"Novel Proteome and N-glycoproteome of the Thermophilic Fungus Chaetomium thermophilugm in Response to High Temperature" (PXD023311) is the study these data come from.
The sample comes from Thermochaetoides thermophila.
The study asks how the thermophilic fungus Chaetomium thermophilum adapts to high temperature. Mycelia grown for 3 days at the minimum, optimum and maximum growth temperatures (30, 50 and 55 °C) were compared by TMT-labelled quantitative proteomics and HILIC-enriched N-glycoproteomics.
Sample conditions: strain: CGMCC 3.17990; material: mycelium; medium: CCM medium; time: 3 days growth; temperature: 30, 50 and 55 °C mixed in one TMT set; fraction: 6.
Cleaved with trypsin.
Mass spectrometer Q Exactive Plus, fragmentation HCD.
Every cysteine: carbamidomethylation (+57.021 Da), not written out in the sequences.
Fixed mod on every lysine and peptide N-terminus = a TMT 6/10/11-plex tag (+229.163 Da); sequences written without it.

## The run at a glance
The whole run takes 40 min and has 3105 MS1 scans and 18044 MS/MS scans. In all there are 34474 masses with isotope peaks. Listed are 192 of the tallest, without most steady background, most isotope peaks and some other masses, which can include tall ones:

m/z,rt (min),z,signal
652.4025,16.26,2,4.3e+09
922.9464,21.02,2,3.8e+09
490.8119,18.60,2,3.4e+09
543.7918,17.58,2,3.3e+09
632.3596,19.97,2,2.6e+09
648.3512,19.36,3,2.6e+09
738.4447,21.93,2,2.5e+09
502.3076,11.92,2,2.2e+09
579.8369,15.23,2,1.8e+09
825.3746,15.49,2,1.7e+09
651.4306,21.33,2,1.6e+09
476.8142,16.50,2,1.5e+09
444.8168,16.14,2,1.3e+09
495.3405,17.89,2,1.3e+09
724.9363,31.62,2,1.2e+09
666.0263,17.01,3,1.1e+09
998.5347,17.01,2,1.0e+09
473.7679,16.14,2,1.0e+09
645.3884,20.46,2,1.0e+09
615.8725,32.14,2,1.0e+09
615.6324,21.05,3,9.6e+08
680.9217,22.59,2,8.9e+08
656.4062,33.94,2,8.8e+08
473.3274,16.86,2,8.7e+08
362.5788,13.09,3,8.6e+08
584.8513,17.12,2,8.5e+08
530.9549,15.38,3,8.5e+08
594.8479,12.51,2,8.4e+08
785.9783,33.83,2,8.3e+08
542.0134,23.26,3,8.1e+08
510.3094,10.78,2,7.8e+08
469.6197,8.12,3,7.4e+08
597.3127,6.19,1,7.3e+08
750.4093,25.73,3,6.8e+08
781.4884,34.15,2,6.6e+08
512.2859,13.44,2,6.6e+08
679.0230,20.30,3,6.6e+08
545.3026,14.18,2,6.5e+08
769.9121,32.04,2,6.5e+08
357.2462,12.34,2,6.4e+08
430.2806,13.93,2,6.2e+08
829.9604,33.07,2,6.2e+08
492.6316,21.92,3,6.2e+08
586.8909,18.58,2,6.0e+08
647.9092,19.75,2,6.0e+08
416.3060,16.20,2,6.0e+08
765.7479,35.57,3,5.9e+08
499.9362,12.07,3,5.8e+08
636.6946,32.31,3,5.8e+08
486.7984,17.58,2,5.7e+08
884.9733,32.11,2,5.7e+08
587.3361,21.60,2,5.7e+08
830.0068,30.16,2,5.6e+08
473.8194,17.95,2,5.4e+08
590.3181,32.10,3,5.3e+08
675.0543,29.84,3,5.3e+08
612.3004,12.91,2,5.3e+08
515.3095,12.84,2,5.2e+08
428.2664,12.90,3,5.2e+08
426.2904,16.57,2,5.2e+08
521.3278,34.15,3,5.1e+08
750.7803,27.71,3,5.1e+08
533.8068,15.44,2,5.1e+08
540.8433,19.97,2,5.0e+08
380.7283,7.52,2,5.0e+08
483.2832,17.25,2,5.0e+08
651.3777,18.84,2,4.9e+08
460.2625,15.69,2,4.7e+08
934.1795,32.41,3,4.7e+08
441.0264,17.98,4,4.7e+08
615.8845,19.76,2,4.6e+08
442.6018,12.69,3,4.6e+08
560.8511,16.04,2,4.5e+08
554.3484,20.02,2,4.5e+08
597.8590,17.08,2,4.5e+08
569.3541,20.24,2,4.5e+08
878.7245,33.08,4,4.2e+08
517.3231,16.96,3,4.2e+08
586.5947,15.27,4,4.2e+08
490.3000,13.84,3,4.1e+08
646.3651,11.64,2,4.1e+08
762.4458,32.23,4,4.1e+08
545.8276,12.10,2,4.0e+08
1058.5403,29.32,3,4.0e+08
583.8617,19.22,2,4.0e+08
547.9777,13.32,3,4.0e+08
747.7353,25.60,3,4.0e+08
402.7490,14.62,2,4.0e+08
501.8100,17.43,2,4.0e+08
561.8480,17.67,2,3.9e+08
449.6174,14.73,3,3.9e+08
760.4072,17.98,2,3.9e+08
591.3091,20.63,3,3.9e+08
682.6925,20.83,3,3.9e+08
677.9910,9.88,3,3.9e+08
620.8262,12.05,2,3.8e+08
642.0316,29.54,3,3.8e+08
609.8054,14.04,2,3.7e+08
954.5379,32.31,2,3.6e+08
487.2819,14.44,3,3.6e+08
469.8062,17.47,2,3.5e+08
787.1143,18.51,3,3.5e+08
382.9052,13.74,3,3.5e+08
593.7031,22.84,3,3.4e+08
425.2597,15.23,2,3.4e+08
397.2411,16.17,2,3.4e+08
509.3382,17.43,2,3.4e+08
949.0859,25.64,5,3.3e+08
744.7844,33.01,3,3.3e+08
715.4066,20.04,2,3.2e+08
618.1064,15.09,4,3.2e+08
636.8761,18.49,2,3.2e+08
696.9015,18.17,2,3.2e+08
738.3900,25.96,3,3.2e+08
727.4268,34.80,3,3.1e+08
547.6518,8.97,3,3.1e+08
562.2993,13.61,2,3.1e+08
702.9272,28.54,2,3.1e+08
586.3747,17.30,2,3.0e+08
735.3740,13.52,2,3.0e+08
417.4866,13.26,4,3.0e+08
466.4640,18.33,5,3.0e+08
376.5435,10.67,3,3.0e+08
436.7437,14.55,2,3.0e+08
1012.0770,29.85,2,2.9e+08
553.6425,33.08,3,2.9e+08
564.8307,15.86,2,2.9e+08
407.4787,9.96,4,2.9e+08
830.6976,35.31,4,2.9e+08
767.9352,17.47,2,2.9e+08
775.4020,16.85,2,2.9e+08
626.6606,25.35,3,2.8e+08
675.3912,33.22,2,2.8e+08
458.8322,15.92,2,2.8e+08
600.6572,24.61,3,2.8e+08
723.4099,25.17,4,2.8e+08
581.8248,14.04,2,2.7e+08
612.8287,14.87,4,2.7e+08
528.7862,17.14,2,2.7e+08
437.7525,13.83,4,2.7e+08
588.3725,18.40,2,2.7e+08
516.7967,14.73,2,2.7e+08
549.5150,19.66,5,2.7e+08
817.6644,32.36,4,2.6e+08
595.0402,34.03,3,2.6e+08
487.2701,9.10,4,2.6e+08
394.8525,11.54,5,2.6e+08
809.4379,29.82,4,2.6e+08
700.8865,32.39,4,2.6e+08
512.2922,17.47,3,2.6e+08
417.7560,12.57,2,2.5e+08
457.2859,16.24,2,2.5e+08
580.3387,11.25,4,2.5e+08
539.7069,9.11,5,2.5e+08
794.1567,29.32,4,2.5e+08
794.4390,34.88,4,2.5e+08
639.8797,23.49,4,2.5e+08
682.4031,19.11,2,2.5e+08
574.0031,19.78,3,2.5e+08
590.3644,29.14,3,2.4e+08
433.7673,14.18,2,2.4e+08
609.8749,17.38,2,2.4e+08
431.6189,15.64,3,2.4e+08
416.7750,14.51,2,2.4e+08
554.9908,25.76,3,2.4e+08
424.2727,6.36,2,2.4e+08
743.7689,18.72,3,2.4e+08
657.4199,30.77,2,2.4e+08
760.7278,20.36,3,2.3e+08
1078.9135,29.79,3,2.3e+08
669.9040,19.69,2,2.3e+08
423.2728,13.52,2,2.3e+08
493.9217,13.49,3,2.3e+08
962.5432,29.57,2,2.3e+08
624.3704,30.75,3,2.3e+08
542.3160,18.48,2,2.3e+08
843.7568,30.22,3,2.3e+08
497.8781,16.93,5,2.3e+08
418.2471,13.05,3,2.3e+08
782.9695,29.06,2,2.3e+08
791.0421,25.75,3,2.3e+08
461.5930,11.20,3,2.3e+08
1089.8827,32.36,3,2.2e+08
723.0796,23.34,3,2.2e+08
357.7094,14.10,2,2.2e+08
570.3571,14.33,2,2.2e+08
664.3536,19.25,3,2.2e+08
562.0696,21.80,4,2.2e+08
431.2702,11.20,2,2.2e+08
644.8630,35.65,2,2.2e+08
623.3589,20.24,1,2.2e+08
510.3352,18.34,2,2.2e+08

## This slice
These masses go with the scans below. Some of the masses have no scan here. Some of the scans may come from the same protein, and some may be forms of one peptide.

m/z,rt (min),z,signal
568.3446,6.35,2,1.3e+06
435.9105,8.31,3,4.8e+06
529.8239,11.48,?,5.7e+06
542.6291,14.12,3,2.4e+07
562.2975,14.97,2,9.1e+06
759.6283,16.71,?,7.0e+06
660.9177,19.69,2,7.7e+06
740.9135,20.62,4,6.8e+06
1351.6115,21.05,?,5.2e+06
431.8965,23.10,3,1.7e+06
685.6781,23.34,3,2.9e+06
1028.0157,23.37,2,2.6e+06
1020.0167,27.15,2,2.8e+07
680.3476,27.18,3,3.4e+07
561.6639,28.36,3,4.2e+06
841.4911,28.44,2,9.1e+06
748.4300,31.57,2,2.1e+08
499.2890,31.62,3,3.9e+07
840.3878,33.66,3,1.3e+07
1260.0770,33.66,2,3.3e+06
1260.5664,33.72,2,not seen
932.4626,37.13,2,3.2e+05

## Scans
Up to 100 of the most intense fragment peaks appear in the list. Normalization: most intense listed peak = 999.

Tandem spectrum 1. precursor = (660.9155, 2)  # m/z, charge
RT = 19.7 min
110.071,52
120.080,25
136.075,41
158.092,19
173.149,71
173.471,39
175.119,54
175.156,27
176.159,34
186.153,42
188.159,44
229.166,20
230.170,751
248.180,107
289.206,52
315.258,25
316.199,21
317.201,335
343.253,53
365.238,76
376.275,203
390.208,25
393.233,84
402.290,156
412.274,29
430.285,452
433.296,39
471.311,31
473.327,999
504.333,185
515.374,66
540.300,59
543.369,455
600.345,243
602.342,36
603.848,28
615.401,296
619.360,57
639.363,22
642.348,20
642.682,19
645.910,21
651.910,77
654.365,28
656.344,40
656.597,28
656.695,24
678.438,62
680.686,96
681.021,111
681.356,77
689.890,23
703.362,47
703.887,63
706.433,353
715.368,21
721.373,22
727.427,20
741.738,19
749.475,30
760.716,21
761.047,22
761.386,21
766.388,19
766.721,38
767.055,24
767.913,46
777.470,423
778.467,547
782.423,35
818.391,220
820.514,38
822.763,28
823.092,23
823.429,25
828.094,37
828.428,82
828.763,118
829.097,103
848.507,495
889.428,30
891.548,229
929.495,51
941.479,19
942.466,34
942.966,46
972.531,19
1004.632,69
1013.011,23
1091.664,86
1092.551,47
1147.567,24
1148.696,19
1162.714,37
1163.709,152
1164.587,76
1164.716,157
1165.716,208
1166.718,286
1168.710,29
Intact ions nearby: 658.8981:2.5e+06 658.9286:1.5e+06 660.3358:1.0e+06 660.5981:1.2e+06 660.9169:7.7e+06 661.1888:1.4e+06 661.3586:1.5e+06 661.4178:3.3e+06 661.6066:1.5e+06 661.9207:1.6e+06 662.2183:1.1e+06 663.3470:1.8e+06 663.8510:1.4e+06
Possible peptides:
* SIIYAAPK | 0.99
From: Uncharacterized protein (CTHT_0034280, G0S659, Chaetomium thermophilum)
Peak assignments: immonium Y (136.075), intact tag (230.170), a(1) (289.206), b(1) (317.201), y(1) (376.275), a(2) (402.290), b(2)-H2O (412.274), b(2) (430.285), y(2) (473.327), a(3) (515.374), b(3) (543.369), y(4) (615.401), prec-H2O^2 (651.910), a(4) (678.438), b(4) (706.433), a(5) (749.475), b(5) (777.470), y(5) (778.467), a(6) (820.514), b(6) (848.507), y(6) (891.548), y(7) (1004.632)

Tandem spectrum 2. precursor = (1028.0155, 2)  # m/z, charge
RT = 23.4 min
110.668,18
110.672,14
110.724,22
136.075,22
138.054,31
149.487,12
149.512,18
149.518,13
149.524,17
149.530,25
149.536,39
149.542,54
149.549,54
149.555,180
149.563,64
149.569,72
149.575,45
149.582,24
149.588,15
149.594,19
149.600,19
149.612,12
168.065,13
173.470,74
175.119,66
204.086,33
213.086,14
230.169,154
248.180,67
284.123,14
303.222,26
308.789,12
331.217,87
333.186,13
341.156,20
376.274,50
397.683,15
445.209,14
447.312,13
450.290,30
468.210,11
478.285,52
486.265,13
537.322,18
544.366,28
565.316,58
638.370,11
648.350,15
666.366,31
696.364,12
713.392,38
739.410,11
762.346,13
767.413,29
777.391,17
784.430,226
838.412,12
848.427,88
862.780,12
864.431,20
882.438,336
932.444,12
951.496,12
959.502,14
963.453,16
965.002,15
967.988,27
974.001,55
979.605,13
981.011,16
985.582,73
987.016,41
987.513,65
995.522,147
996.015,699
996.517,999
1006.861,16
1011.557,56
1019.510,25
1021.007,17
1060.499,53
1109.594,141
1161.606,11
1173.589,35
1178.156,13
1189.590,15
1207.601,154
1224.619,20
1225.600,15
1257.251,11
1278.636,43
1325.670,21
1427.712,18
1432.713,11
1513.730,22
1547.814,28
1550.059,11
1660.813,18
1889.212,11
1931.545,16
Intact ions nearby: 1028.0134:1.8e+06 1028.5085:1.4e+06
Possible peptides:
* TFSTTDLPDAPSIM(ox)SAR | 0.99
From: Gamma-butyrobetaine hydroxylase-like protein (CTHT_0019990, G0S378, Chaetomium thermophilum)
Peak assignments: y(1) (175.119), intact tag (230.169), internal PDA (284.123), a(1) (303.222), b(1) (331.217), y(3) (333.186), internal PSIM(ox) (445.209), a(2) (450.290), internal PDAPS (468.210), b(2) (478.285), a(3) (537.322), b(3) (565.316), a(4) (638.370), b(4)-H2O (648.350), b(4) (666.366), y(7)-CH4SO (713.392), b(5) (767.413), y(7) (777.391), y(8)-CH4SO (784.430), y(8) (848.427), b(6)-H2O (864.431), b(6) (882.438), y(9) (963.453), b(7) (995.522), prec-CH4SO^2 (996.015), prec-CH4SO^2 M+1 (996.517), y(10) (1060.499), y(11)-CH4SO (1109.594), y(11) (1173.589), b(9)-H2O (1189.590), b(9) (1207.601), y(12)-CH4SO (1224.619), b(10) (1278.636), y(13)-CH4SO (1325.670), y(16)-CH4SO (1660.813)

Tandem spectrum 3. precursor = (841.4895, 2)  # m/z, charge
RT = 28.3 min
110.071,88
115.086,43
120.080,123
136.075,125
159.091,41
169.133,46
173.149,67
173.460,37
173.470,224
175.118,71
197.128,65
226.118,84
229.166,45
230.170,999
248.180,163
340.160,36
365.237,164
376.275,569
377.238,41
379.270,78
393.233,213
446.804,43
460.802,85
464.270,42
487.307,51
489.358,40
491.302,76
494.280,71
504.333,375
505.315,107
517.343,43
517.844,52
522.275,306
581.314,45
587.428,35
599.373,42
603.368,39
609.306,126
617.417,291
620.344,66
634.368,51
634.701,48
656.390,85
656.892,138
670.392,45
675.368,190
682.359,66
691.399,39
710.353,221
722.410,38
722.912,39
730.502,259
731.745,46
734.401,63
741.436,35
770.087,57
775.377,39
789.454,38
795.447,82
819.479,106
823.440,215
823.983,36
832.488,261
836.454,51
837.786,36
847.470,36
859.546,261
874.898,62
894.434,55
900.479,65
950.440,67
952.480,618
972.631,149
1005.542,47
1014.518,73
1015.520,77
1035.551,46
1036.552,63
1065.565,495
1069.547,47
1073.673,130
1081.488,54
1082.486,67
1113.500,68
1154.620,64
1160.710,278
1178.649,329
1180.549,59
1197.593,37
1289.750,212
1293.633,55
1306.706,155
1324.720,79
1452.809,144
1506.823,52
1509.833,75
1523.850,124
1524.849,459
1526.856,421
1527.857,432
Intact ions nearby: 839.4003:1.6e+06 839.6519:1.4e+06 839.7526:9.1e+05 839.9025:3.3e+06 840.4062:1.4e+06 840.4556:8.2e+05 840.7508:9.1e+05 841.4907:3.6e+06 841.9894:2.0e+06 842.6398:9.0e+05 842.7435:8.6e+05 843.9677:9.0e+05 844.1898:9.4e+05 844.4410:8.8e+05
Possible peptides:
* YESTLELLQK | 0.99
From: Endoplasmic reticulum junction formation protein lunapark (CTHT_0011300, G0S0U8, Chaetomium thermophilum)
Peak assignments: immonium Y (136.075), intact tag (230.170), a(1) (365.237), y(1) (376.275), b(1) (393.233), y(2)-NH3 (487.307), a(2) (494.280), y(2) (504.333), b(2) (522.275), a(3) (581.314), b(3) (609.306), y(3) (617.417), a(4) (682.359), b(4) (710.353), y(4) (730.502), a(5) (795.447), b(5) (823.440), prec-H2O^2 (832.488), y(5) (859.546), b(6) (952.480), y(6) (972.631), b(7) (1065.565), y(7) (1073.673), y(8) (1160.710), b(8) (1178.649), y(9) (1289.750), b(9) (1306.706)

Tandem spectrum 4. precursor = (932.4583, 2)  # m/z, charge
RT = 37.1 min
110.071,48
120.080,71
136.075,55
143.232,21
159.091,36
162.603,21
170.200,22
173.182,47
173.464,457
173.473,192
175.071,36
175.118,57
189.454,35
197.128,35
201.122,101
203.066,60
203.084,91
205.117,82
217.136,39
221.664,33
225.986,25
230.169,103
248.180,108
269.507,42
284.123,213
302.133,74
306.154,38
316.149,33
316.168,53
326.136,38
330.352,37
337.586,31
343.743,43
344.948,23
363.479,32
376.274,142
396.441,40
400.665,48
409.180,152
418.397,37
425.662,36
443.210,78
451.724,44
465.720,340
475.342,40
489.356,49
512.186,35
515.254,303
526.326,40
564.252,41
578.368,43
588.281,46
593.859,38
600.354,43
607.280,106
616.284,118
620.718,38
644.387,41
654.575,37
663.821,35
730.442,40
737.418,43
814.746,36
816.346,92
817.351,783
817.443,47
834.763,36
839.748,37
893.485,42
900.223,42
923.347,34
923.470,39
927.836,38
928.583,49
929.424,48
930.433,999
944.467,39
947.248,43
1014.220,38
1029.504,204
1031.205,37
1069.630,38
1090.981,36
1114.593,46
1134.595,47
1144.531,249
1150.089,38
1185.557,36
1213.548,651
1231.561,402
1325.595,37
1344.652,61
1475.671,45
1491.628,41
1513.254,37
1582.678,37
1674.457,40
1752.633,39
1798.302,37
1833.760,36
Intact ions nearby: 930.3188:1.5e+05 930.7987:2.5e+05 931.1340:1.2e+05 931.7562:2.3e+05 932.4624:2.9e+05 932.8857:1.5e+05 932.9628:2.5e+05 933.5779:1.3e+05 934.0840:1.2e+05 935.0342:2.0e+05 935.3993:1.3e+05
Possible peptides:
* ENDNDIVN(deam)SIMALSV | 0.99
From: Nascent polypeptide-associated complex subunit alpha (CTHT_0014480, G0S1Q9, Chaetomium thermophilum)
Peak assignments: y(2) (205.117), intact tag (230.169), internal VN(deam)S-H2O (284.123), internal VN(deam)S (302.133), internal N(deam)SI (316.149), internal IMA (316.168), internal DIVN(deam) (443.210), b(3) (588.281), b(5) (817.351), b(6) (930.433), b(7) (1029.504), b(8) (1144.531), b(9)-H2O (1213.548), b(9) (1231.561), b(10) (1344.652), b(11) (1475.671)

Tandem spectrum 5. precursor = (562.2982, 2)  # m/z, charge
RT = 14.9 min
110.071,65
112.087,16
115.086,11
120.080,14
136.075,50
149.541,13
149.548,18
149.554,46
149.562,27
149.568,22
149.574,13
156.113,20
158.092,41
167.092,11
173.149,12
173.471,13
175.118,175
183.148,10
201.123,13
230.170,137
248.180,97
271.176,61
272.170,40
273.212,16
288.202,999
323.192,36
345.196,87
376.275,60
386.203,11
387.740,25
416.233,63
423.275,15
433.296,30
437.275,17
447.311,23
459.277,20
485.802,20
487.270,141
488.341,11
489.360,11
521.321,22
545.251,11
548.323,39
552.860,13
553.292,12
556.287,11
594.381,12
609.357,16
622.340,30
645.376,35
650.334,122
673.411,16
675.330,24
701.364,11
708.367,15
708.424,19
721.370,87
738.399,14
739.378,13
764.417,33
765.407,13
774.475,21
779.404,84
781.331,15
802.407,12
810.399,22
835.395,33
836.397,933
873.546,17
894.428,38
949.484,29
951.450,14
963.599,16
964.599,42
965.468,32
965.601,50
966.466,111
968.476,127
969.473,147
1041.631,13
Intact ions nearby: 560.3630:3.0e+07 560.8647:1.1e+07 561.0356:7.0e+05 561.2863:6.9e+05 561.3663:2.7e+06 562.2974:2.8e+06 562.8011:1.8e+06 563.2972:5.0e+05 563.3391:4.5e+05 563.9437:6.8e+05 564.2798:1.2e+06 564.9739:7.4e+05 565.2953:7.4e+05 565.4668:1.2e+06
Possible peptides:
* DAAYADLR | 0.99
From: Protein BZZ1 (CTHT_0052420, G0SDN6, Chaetomium thermophilum)
Peak assignments: immonium R-NH3 (112.087), immonium Y (136.075), y(1)-NH3 (158.092), y(1) (175.118), intact tag (230.170), y(2)-NH3 (271.176), y(2) (288.202), b(1) (345.196), y(3)-NH3 (386.203), b(2) (416.233), a(3) (459.277), b(3) (487.270), prec-H2O^2 (553.292), a(4) (622.340), b(4) (650.334), y(6) (708.367), b(5) (721.370), y(7) (779.404), b(6) (836.397), b(7) (949.484)

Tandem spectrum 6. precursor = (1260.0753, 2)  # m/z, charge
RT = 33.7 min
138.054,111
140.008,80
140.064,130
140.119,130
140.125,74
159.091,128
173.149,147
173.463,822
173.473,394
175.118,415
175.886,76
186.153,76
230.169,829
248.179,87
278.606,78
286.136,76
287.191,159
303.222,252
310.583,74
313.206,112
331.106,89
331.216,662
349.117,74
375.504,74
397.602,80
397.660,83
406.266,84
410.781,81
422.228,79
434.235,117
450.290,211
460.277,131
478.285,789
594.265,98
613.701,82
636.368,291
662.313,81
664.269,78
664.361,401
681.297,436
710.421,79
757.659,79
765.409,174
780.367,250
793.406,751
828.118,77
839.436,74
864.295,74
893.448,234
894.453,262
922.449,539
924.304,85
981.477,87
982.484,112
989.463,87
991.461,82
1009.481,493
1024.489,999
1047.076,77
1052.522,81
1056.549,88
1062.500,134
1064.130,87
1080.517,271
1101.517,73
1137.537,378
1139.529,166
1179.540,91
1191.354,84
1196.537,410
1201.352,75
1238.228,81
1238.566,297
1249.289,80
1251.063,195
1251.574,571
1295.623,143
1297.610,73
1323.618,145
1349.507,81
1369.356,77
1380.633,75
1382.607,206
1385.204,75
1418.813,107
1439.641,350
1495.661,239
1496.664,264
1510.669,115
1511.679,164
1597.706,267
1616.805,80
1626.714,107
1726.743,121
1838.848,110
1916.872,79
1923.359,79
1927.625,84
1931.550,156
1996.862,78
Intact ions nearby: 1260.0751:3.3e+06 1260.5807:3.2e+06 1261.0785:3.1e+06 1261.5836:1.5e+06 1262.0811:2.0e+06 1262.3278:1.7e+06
Possible peptides:
* TFWEESAGWGDMIVSCTSAR | 0.99
From: Glycerol-3-phosphate dehydrogenase [NAD(+)] (CTHT_0056030, G0SC59, Chaetomium thermophilum)
Peak assignments: immonium W (159.091), y(1) (175.118), intact tag (230.169), a(1) (303.222), internal SCT-H2O (331.106), b(1) (331.216), internal SCT (349.117), y(4) (434.235), a(2) (450.290), b(2)-H2O (460.277), b(2) (478.285), y(5) (594.265), a(3) (636.368), y(6)-NH3 (664.269), b(3) (664.361), y(6) (681.297), a(4) (765.409), y(7) (780.367), b(4) (793.406), y(8) (893.448), a(5) (894.453), b(5) (922.449), b(6)-H2O (991.461), b(6) (1009.481), y(9) (1024.489), a(7) (1052.522), b(7)-H2O (1062.500), b(7) (1080.517), b(8) (1137.537), y(11) (1196.537), prec-H2O^2 (1251.063), prec-NH3^2 (1251.574), a(9) (1295.623), b(9) (1323.618), b(10) (1380.633), y(12) (1382.607), y(13) (1439.641), b(11) (1495.661), b(11) M+1 (1496.664), y(14) (1510.669), y(14) M+1 (1511.679), y(15) (1597.706), b(12) (1626.714), y(16) (1726.743), b(14) (1838.848)

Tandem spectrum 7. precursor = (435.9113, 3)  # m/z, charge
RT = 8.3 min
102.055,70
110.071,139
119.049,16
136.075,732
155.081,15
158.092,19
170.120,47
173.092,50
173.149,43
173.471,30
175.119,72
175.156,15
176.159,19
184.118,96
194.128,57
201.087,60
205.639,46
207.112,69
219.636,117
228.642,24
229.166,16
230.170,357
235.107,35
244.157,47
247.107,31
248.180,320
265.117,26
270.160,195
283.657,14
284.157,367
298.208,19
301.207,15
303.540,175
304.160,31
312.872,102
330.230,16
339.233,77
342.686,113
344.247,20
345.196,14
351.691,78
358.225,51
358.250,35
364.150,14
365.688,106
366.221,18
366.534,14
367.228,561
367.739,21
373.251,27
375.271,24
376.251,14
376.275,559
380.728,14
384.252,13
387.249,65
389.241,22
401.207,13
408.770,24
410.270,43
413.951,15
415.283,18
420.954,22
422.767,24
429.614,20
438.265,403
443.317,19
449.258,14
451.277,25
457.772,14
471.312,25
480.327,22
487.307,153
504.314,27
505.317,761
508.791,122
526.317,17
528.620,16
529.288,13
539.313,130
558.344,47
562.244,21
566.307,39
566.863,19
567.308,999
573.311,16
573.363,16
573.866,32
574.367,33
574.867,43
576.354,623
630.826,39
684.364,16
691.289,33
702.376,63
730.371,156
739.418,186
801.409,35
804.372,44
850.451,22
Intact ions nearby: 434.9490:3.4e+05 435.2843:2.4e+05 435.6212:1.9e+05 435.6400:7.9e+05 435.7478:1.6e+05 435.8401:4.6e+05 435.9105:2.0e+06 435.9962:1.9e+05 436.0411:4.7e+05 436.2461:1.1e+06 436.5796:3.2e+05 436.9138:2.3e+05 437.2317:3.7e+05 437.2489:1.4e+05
Possible peptides:
* HAEYAEK | 0.99
From: Protein BZZ1 (CTHT_0052420, G0SDN6, Chaetomium thermophilum)
Peak assignments: immonium E (102.055), immonium H (110.071), immonium Y (136.075), internal AE-CO (173.092), b(1)^2 (184.118), internal AE (201.087), internal YA-CO (207.112), b(2)^2 (219.636), intact tag (230.170), internal YA (235.107), y(2)-H2O^2 (244.157), b(3)^2 (284.157), a(1) (339.233), internal AEY (364.150), b(4)^2 (365.688), b(1) (367.228), y(1) (376.275), b(5)^2 (401.207), a(2) (410.270), b(2) (438.265), y(2)-H2O (487.307), y(2) (505.317), a(3) (539.313), y(3)-H2O (558.344), b(3) (567.308), y(3) (576.354), a(4) (702.376), b(4) (730.371), y(4) (739.418), b(5) (801.409), y(5)-H2O (850.451)

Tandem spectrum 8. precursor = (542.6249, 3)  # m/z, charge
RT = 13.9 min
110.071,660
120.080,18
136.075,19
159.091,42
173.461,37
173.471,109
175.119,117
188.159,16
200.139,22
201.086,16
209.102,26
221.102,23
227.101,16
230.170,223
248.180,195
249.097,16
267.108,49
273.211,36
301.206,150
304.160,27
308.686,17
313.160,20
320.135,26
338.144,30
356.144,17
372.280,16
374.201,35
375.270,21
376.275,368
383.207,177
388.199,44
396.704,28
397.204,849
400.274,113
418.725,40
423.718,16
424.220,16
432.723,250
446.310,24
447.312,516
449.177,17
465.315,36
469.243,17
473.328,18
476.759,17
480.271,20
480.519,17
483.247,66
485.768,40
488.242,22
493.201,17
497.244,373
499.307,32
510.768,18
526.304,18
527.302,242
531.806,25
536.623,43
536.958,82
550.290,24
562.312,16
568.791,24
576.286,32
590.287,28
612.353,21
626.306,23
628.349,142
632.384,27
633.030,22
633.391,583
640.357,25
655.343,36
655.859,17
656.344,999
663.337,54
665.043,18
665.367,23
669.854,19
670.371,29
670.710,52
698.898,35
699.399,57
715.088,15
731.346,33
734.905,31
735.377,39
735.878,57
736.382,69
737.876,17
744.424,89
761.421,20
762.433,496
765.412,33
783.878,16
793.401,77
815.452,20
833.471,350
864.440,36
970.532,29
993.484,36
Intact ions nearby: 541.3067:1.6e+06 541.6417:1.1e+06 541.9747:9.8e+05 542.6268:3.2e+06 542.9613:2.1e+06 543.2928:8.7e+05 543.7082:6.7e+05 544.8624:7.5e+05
Possible peptides:
* APEEHAEWAK | 0.99
From: Serine hydrolase domain-containing protein (CTHT_0010690, G0S0N8, Chaetomium thermophilum)
Peak assignments: immonium H (110.071), immonium W (159.091), internal AE (201.086), internal HA (209.102), internal PE (227.101), intact tag (230.170), internal EH-H2O (249.097), internal EH (267.108), a(1) (273.211), b(1) (301.206), y(3)-NH3^2 (308.686), internal EHA-H2O (320.135), internal EHA (338.144), internal PEE (356.144), y(1) (376.275), b(5)-H2O^2 (388.199), b(5)^2 (397.204), b(6)-H2O^2 (423.718), b(6)-H2O^2 M+1 (424.220), b(6)^2 (432.723), y(2) (447.312), y(6)-H2O^2 (476.759), y(6)^2 (485.768), b(7)-H2O^2 (488.242), internal PEEH (493.201), b(7)^2 (497.244), a(3) (499.307), b(3) (527.302), prec-H2O^3 (536.623), prec-H2O^3 M+1 (536.958), y(7)^2 (550.290), b(8)^2 (590.287), a(4) (628.349), y(3) (633.391), b(4) (656.344), y(9)^2 (663.337), y(4)-H2O (744.424), y(4) (762.433), a(5) (765.412), b(5) (793.401), y(5) (833.471), b(6) (864.440), y(6) (970.532), b(7) (993.484)

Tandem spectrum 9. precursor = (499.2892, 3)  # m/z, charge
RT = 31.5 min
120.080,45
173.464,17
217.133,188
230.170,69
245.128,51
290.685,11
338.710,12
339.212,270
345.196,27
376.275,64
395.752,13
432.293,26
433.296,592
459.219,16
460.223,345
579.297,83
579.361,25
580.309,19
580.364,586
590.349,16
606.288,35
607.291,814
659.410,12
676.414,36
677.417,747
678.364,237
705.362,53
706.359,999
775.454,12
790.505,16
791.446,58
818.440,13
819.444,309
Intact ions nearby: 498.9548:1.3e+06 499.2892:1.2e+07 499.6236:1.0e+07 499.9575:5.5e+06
Possible peptides:
* DDFVLPFGK | 0.99
From: Pyruvate dehydrogenase E1 component subunit beta, mitochondrial (CTHT_0006350, G0RYE0, Chaetomium thermophilum)
Peak assignments: immonium F (120.080), internal PF-CO (217.133), intact tag (230.170), internal PF (245.128), y(3)^2 (290.685), y(4)^2 (339.212), b(1) (345.196), y(1) (376.275), y(5)^2 (395.752), y(2) (433.296), b(2) (460.223), a(3) (579.297), y(3) (580.364), b(3) (607.291), y(4)-H2O (659.410), y(4) (677.417), a(4) (678.364), b(4) (706.359), y(5) (790.505), a(5) (791.446), b(5) (819.444)

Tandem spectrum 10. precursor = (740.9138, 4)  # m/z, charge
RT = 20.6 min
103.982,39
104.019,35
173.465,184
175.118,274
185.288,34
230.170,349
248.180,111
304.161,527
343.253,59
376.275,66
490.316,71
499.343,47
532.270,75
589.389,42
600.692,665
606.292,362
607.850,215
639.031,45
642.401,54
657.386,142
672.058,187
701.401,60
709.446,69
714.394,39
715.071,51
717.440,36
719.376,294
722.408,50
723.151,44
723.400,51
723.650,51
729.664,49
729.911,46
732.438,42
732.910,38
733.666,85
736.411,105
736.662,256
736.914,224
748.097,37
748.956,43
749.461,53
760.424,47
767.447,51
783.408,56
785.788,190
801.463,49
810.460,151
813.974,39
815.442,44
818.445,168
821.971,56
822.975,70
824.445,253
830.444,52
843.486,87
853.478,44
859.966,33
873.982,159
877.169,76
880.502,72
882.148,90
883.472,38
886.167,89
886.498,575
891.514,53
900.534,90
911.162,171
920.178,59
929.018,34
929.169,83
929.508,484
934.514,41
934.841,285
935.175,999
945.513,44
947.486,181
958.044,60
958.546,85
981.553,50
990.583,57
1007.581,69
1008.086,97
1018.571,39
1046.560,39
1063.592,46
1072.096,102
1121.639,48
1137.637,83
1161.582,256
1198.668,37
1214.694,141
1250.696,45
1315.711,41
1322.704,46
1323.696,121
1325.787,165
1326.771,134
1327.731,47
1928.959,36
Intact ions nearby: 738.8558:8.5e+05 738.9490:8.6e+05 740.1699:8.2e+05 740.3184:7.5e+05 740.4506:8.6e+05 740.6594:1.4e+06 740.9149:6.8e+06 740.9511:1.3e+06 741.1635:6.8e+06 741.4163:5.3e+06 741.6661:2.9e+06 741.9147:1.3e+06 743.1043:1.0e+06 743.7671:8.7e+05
Possible peptides:
* SSSDLVEVDKEVPVKEVEER | 0.99
From: Endoplasmic reticulum junction formation protein lunapark (CTHT_0011300, G0S0U8, Chaetomium thermophilum)
Peak assignments: y(1) (175.118), intact tag (230.170), y(2) (304.161), y(4) (532.270), y(11)^3 (600.692), b(4) (606.292), y(8)^2 (607.850), y(12)^3 (639.031), y(9)^2 (657.386), y(13)^3 (672.058), internal EVDK (701.401), y(14)^3 (715.071), b(5) (719.376), prec-H2O^4 (736.411), prec-NH3^4 (736.662), prec-NH3^4 M+1 (736.914), y(15)^3 (748.097), b(15)^3 (767.447), y(16)^3 (785.788), b(16)^3 (810.460), b(11)-H2O^2 (815.442), b(6) (818.445), b(11)^2 (824.445), b(17)^3 (843.486), b(12)^2 (873.982), y(19)^3 (882.148), b(18)^3 (886.498), y(11)^2 (900.534), b(19)^3 (929.508), b(7) (947.486), y(12)^2 (958.044), y(12)^2 M+1 (958.546), y(13)^2 (1007.581), y(13)^2 M+1 (1008.086), y(6) (1018.571), b(8) (1046.560), y(14)-NH3^2 (1063.592), y(14)^2 (1072.096), y(15)^2 (1121.639), b(9) (1161.582), y(8) (1214.694)

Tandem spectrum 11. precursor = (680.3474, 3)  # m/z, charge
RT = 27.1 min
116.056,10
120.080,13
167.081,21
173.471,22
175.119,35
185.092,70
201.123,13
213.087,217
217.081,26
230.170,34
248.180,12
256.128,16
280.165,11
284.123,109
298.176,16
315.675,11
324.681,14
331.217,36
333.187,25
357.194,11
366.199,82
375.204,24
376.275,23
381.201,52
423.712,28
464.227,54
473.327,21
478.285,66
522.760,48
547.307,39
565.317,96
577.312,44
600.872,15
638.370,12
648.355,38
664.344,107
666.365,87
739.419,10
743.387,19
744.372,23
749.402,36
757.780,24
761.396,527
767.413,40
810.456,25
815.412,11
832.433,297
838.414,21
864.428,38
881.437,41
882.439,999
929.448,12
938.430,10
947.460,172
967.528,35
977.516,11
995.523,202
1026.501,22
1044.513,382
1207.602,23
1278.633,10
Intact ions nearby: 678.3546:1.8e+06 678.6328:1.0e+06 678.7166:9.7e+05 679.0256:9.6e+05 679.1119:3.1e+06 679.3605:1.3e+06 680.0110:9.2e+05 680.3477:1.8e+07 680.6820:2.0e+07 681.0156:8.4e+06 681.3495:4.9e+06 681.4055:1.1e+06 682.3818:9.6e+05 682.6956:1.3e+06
Relative to scan 2, the neutral mass is about 16.00 Da lighter. Shared peaks include that scan's b(4), b(5), b(6), b(7), b(9), b(10), y(1) and y(3). Shifted by that mass: that scan's y(7) to 761.396, y(8) to 832.433, y(9) to 947.460, y(10) to 1044.513.
Possible peptides:
* TFSTTDLPDAPSIMSAR | 0.99
From: Gamma-butyrobetaine hydroxylase-like protein (CTHT_0019990, G0S378, Chaetomium thermophilum)
Peak assignments: immonium F (120.080), internal PS-H2O (167.081), y(1) (175.119), internal PS (185.092), internal SI (201.123), internal PD (213.087), internal TD (217.081), intact tag (230.170), internal APS (256.128), internal PSI-H2O (280.165), internal PDA (284.123), internal PSI (298.176), b(1) (331.217), y(3) (333.187), y(7)^2 (381.201), y(4) (464.227), b(2) (478.285), y(10)^2 (522.760), b(3)-H2O (547.307), b(3) (565.317), y(5) (577.312), a(4) (638.370), b(4)-H2O (648.355), y(6) (664.344), b(4) (666.365), a(5) (739.419), y(7)-H2O (743.387), y(7)-NH3 (744.372), b(5)-H2O (749.402), y(7) (761.396), b(5) (767.413), y(8)-NH3 (815.412), y(8) (832.433), b(6)-H2O (864.428), b(6) (882.439), y(9)-H2O (929.448), y(9) (947.460), a(7) (967.528), b(7)-H2O (977.516), b(7) (995.523), y(10)-H2O (1026.501), y(10) (1044.513), b(9) (1207.602), b(10) (1278.633)

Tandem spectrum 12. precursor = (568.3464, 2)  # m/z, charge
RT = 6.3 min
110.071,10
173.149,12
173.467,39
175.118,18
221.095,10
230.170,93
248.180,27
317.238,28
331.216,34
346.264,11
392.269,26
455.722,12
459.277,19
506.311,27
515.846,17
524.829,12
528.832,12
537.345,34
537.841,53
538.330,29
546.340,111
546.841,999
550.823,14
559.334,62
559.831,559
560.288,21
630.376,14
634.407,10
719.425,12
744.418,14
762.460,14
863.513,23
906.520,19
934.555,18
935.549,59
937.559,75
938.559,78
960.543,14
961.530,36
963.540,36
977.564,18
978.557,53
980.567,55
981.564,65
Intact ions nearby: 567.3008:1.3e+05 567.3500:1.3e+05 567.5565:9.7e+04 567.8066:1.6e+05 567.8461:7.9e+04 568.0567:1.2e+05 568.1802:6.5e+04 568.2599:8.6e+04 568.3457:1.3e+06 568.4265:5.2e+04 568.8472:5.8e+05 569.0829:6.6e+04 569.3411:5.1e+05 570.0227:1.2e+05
Possible peptides: not identified

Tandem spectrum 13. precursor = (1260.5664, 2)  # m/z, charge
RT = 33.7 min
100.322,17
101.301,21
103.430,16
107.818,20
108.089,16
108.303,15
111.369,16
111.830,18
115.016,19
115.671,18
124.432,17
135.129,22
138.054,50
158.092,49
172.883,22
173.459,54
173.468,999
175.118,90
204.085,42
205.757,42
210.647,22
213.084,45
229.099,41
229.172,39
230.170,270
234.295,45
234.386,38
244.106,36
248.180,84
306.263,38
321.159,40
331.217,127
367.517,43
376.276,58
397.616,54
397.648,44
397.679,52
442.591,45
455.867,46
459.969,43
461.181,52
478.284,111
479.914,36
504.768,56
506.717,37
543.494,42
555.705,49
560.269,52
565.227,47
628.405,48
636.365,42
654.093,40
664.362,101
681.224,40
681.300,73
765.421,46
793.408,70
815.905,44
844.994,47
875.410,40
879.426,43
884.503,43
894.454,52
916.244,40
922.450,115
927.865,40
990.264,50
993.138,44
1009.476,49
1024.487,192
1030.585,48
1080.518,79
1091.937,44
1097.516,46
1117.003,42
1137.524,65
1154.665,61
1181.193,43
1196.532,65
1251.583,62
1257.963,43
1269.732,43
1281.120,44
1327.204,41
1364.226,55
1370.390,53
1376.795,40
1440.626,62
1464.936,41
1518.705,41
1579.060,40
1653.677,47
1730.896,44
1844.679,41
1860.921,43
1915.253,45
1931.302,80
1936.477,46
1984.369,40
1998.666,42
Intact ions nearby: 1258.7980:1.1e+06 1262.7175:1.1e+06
Possible peptides:
* TFWEESAGWGDMIVSCTSAR at M+1 | 0.90
From: Glycerol-3-phosphate dehydrogenase [NAD(+)] (CTHT_0056030, G0SC59, Chaetomium thermophilum)
Peak assignments: y(1)-NH3 (158.092), y(1) (175.118), intact tag (230.170), b(1) (331.217), b(2) (478.284), a(3) (636.365), b(3) (664.362), y(6) (681.300), b(4) (793.408), a(5) (894.454), b(5) (922.450), b(6) (1009.476), y(9) (1024.487), b(7) (1080.518), b(8) (1137.524), y(11) (1196.532)

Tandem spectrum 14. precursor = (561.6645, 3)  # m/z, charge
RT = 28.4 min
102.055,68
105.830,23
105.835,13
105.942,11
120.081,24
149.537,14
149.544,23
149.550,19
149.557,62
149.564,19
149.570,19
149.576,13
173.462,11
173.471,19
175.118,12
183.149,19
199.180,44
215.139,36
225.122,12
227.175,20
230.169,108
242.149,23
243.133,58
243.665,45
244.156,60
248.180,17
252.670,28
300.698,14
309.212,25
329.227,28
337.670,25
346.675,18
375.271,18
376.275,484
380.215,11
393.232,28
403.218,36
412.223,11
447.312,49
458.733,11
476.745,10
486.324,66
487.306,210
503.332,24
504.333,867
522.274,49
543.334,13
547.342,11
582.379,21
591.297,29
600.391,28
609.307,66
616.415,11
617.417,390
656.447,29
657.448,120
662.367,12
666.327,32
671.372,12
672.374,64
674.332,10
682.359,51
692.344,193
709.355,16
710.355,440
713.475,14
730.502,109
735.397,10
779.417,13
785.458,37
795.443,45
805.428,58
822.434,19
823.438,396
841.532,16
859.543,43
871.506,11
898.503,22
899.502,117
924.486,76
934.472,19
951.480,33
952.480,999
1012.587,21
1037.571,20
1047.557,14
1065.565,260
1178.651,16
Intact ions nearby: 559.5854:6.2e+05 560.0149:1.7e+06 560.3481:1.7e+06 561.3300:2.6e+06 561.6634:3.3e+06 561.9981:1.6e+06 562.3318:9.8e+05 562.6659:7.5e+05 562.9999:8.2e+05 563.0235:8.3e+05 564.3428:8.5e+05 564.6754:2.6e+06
Possible peptides:
* YESTLELLQK at M+1 | 0.99
From: Endoplasmic reticulum junction formation protein lunapark (CTHT_0011300, G0S0U8, Chaetomium thermophilum)
Peak assignments: immonium E (102.055), internal LL-CO (199.180), internal TL (215.139), internal LE-H2O (225.122), internal LL (227.175), intact tag (230.169), internal LQ (242.149), internal LE (243.133), y(2)-NH3^2 (244.156), y(2)^2 (252.670), y(3)-NH3^2 (300.698), y(3)^2 (309.212), y(1) (376.275), b(1) (393.232), y(2)-H2O (486.324), y(2)-NH3 (487.306), y(2) (504.333), b(2) (522.274), b(3)-H2O (591.297), y(3)-NH3 (600.391), b(3) (609.307), y(3) (617.417), a(4) (682.359), b(4)-H2O (692.344), b(4) (710.355), y(4)-NH3 (713.475), y(4) (730.502), a(5) (795.443), b(5)-H2O (805.428), b(5) (823.438), y(5)-H2O (841.532), y(5) (859.543), a(6) (924.486), b(6)-H2O (934.472), b(6) (952.480), a(7) (1037.571), b(7)-H2O (1047.557), b(7) (1065.565), b(8) (1178.651)

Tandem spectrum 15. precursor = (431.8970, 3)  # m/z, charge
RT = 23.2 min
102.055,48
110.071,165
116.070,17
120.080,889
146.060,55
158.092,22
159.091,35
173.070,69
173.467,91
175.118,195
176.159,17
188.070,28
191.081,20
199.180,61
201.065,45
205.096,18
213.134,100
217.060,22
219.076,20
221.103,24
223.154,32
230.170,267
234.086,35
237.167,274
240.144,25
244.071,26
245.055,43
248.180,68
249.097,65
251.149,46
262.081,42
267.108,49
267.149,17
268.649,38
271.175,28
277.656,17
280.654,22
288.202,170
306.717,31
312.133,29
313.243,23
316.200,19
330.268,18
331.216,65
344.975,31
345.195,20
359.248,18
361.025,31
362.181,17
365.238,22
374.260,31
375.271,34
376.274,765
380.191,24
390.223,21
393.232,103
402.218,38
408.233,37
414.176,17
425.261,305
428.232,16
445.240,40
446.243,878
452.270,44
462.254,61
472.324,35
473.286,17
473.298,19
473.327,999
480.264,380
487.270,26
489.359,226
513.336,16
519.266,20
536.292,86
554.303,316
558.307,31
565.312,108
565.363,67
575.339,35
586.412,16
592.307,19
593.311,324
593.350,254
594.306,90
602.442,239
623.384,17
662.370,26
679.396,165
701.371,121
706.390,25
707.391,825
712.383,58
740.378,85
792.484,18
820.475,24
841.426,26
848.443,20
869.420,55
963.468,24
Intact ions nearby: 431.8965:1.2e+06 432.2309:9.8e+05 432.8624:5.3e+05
Possible peptides:
* TDFFEHLR | 0.99
From: Enhancer of mRNA-decapping protein 3 (CTHT_0026670, G0S6L8, Chaetomium thermophilum)
Peak assignments: immonium E (102.055), immonium H (110.071), immonium F (120.080), y(1)-NH3 (158.092), y(1) (175.118), y(3)^2 (213.134), intact tag (230.170), y(4)-H2O^2 (268.649), y(2)-NH3 (271.175), y(4)^2 (277.656), y(2) (288.202), b(1) (331.216), internal EHL-H2O (362.181), internal EHL (380.191), y(3)-NH3 (408.233), internal FEH (414.176), y(3) (425.261), b(2)-H2O (428.232), b(2) (446.243), y(4)-H2O (536.292), y(4) (554.303), a(3) (565.312), b(3) (593.311), y(5) (701.371), a(4) (712.383), b(4) (740.378), a(5) (841.426), y(6) (848.443), b(5) (869.420), y(7) (963.468)
Likely co-fragmented peptide: YSLNLPK [z=3] - y(1) (376.274), y(2) (473.327), b(2) (480.264), y(3) (586.412), b(3) (593.350), b(4) (707.391), b(5) (820.475)

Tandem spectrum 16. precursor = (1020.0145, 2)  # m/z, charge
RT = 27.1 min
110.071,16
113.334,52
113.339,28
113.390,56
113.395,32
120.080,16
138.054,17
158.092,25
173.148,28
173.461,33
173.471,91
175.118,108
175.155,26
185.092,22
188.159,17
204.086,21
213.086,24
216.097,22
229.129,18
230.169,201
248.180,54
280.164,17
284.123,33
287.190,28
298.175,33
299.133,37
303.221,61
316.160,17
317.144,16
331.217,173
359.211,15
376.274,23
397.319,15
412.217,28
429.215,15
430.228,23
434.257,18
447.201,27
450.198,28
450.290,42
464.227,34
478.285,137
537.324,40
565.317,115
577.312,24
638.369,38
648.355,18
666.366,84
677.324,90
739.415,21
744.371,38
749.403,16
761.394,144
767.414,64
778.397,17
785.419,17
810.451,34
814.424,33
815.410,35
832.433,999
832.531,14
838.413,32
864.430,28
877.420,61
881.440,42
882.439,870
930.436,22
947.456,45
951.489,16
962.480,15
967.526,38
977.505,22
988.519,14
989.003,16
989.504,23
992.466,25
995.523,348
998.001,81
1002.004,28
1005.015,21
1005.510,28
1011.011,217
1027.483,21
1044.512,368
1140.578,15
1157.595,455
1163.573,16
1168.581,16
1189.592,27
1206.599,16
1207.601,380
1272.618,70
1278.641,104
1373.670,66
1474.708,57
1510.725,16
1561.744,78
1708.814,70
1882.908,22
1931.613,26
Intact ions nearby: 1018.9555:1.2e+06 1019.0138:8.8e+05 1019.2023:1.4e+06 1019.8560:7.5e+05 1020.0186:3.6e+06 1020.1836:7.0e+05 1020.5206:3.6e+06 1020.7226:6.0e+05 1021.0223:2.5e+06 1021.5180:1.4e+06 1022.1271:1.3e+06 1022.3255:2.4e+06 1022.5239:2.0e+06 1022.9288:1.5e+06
Same neutral mass as scan 11, in a different charge state and at about the same time. Shared peaks include scan 11's b(10), y(1), y(4), y(5), y(7), y(8), y(9) and y(10).
Possible peptides:
* TFSTTDLPDAPSIMSAR | 0.99
From: Gamma-butyrobetaine hydroxylase-like protein (CTHT_0019990, G0S378, Chaetomium thermophilum)
Peak assignments: immonium F (120.080), y(1)-NH3 (158.092), y(1) (175.118), internal PS (185.092), internal PD (213.086), y(2)-NH3 (229.129), intact tag (230.169), internal PSI-H2O (280.164), internal PDA (284.123), internal PSI (298.175), a(1) (303.221), y(3)-NH3 (316.160), b(1) (331.217), internal PSIM (429.215), y(4)-NH3 (447.201), a(2) (450.290), y(4) (464.227), b(2) (478.285), a(3) (537.324), b(3) (565.317), y(5) (577.312), a(4) (638.369), b(4)-H2O (648.355), b(4) (666.366), a(5) (739.415), y(7)-NH3 (744.371), b(5)-H2O (749.403), y(7) (761.394), b(5) (767.414), y(8)-H2O (814.424), y(8)-NH3 (815.410), y(8) (832.433), b(6)-H2O (864.430), b(6) (882.439), y(9)-NH3 (930.436), y(9) (947.456), a(7) (967.526), b(7)-H2O (977.505), b(7) (995.523), prec-H2O^2 (1011.011), y(10)-NH3 (1027.483), y(10) (1044.512), y(11)-NH3 (1140.578), y(11) (1157.595), b(9)-H2O (1189.592), b(9) (1207.601), y(12) (1272.618), b(10) (1278.641), y(13) (1373.670), y(14) (1474.708), y(15) (1561.744), y(16) (1708.814)

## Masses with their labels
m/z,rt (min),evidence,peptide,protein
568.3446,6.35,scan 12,no label,-
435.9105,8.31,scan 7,HAEYAEK,Protein BZZ1 (G0SDN6)
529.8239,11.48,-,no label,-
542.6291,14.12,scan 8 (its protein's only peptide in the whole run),APEEHAEWAK,Serine hydrolase domain-containing protein (G0S0N8) (rests on one peptide)
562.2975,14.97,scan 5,DAAYADLR,Protein BZZ1 (G0SDN6)
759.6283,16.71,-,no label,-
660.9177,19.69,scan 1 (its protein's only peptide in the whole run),SIIYAAPK,Uncharacterized protein (G0S659) (rests on one peptide)
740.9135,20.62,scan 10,SSSDLVEVDKEVPVKEVEER,Endoplasmic reticulum junction formation protein lunapark (G0S0U8)
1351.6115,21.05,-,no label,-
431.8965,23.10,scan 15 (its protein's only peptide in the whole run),TDFFEHLR,Enhancer of mRNA-decapping protein 3 (G0S6L8) (rests on one peptide)
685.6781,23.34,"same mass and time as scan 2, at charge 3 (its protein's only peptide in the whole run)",TFSTTDLPDAPSIM(ox)SAR,Gamma-butyrobetaine hydroxylase-like protein (G0S378) (rests on one peptide)
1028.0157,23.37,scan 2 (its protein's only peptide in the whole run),TFSTTDLPDAPSIM(ox)SAR,Gamma-butyrobetaine hydroxylase-like protein (G0S378) (rests on one peptide)
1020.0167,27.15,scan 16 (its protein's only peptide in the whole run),TFSTTDLPDAPSIMSAR,Gamma-butyrobetaine hydroxylase-like protein (G0S378) (rests on one peptide)
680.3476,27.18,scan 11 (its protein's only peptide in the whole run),TFSTTDLPDAPSIMSAR,Gamma-butyrobetaine hydroxylase-like protein (G0S378) (rests on one peptide)
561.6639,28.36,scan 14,YESTLELLQK at M+1,Endoplasmic reticulum junction formation protein lunapark (G0S0U8)
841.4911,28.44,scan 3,YESTLELLQK,Endoplasmic reticulum junction formation protein lunapark (G0S0U8)
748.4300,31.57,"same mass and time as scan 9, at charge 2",DDFVLPFGK,CTHT_0006350
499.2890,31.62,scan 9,DDFVLPFGK,CTHT_0006350
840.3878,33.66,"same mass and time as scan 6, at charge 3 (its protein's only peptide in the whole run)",TFWEESAGWGDMIVSCTSAR,Glycerol-3-phosphate dehydrogenase [NAD(+)] (G0SC59) (rests on one peptide)
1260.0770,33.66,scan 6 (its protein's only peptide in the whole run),TFWEESAGWGDMIVSCTSAR,Glycerol-3-phosphate dehydrogenase [NAD(+)] (G0SC59) (rests on one peptide)
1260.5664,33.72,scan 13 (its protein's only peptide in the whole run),TFWEESAGWGDMIVSCTSAR at M+1,Glycerol-3-phosphate dehydrogenase [NAD(+)] (G0SC59) (rests on one peptide)
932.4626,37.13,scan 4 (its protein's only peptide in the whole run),ENDNDIVN(deam)SIMALSV,Nascent polypeptide-associated complex subunit alpha (G0S1Q9) (rests on one peptide)

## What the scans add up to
- Scans 3, 10 and 14: 2 peptides of Endoplasmic reticulum junction formation protein lunapark (CTHT_0011300, G0S0U8, Chaetomium thermophilum). These scans cover residues 130-139 and 340-359 of its 371 residues.
- Scans 5 and 7: 2 peptides of Protein BZZ1 (CTHT_0052420, G0SDN6, Chaetomium thermophilum). These scans cover residues 135-141 and 147-154 of its 740 residues.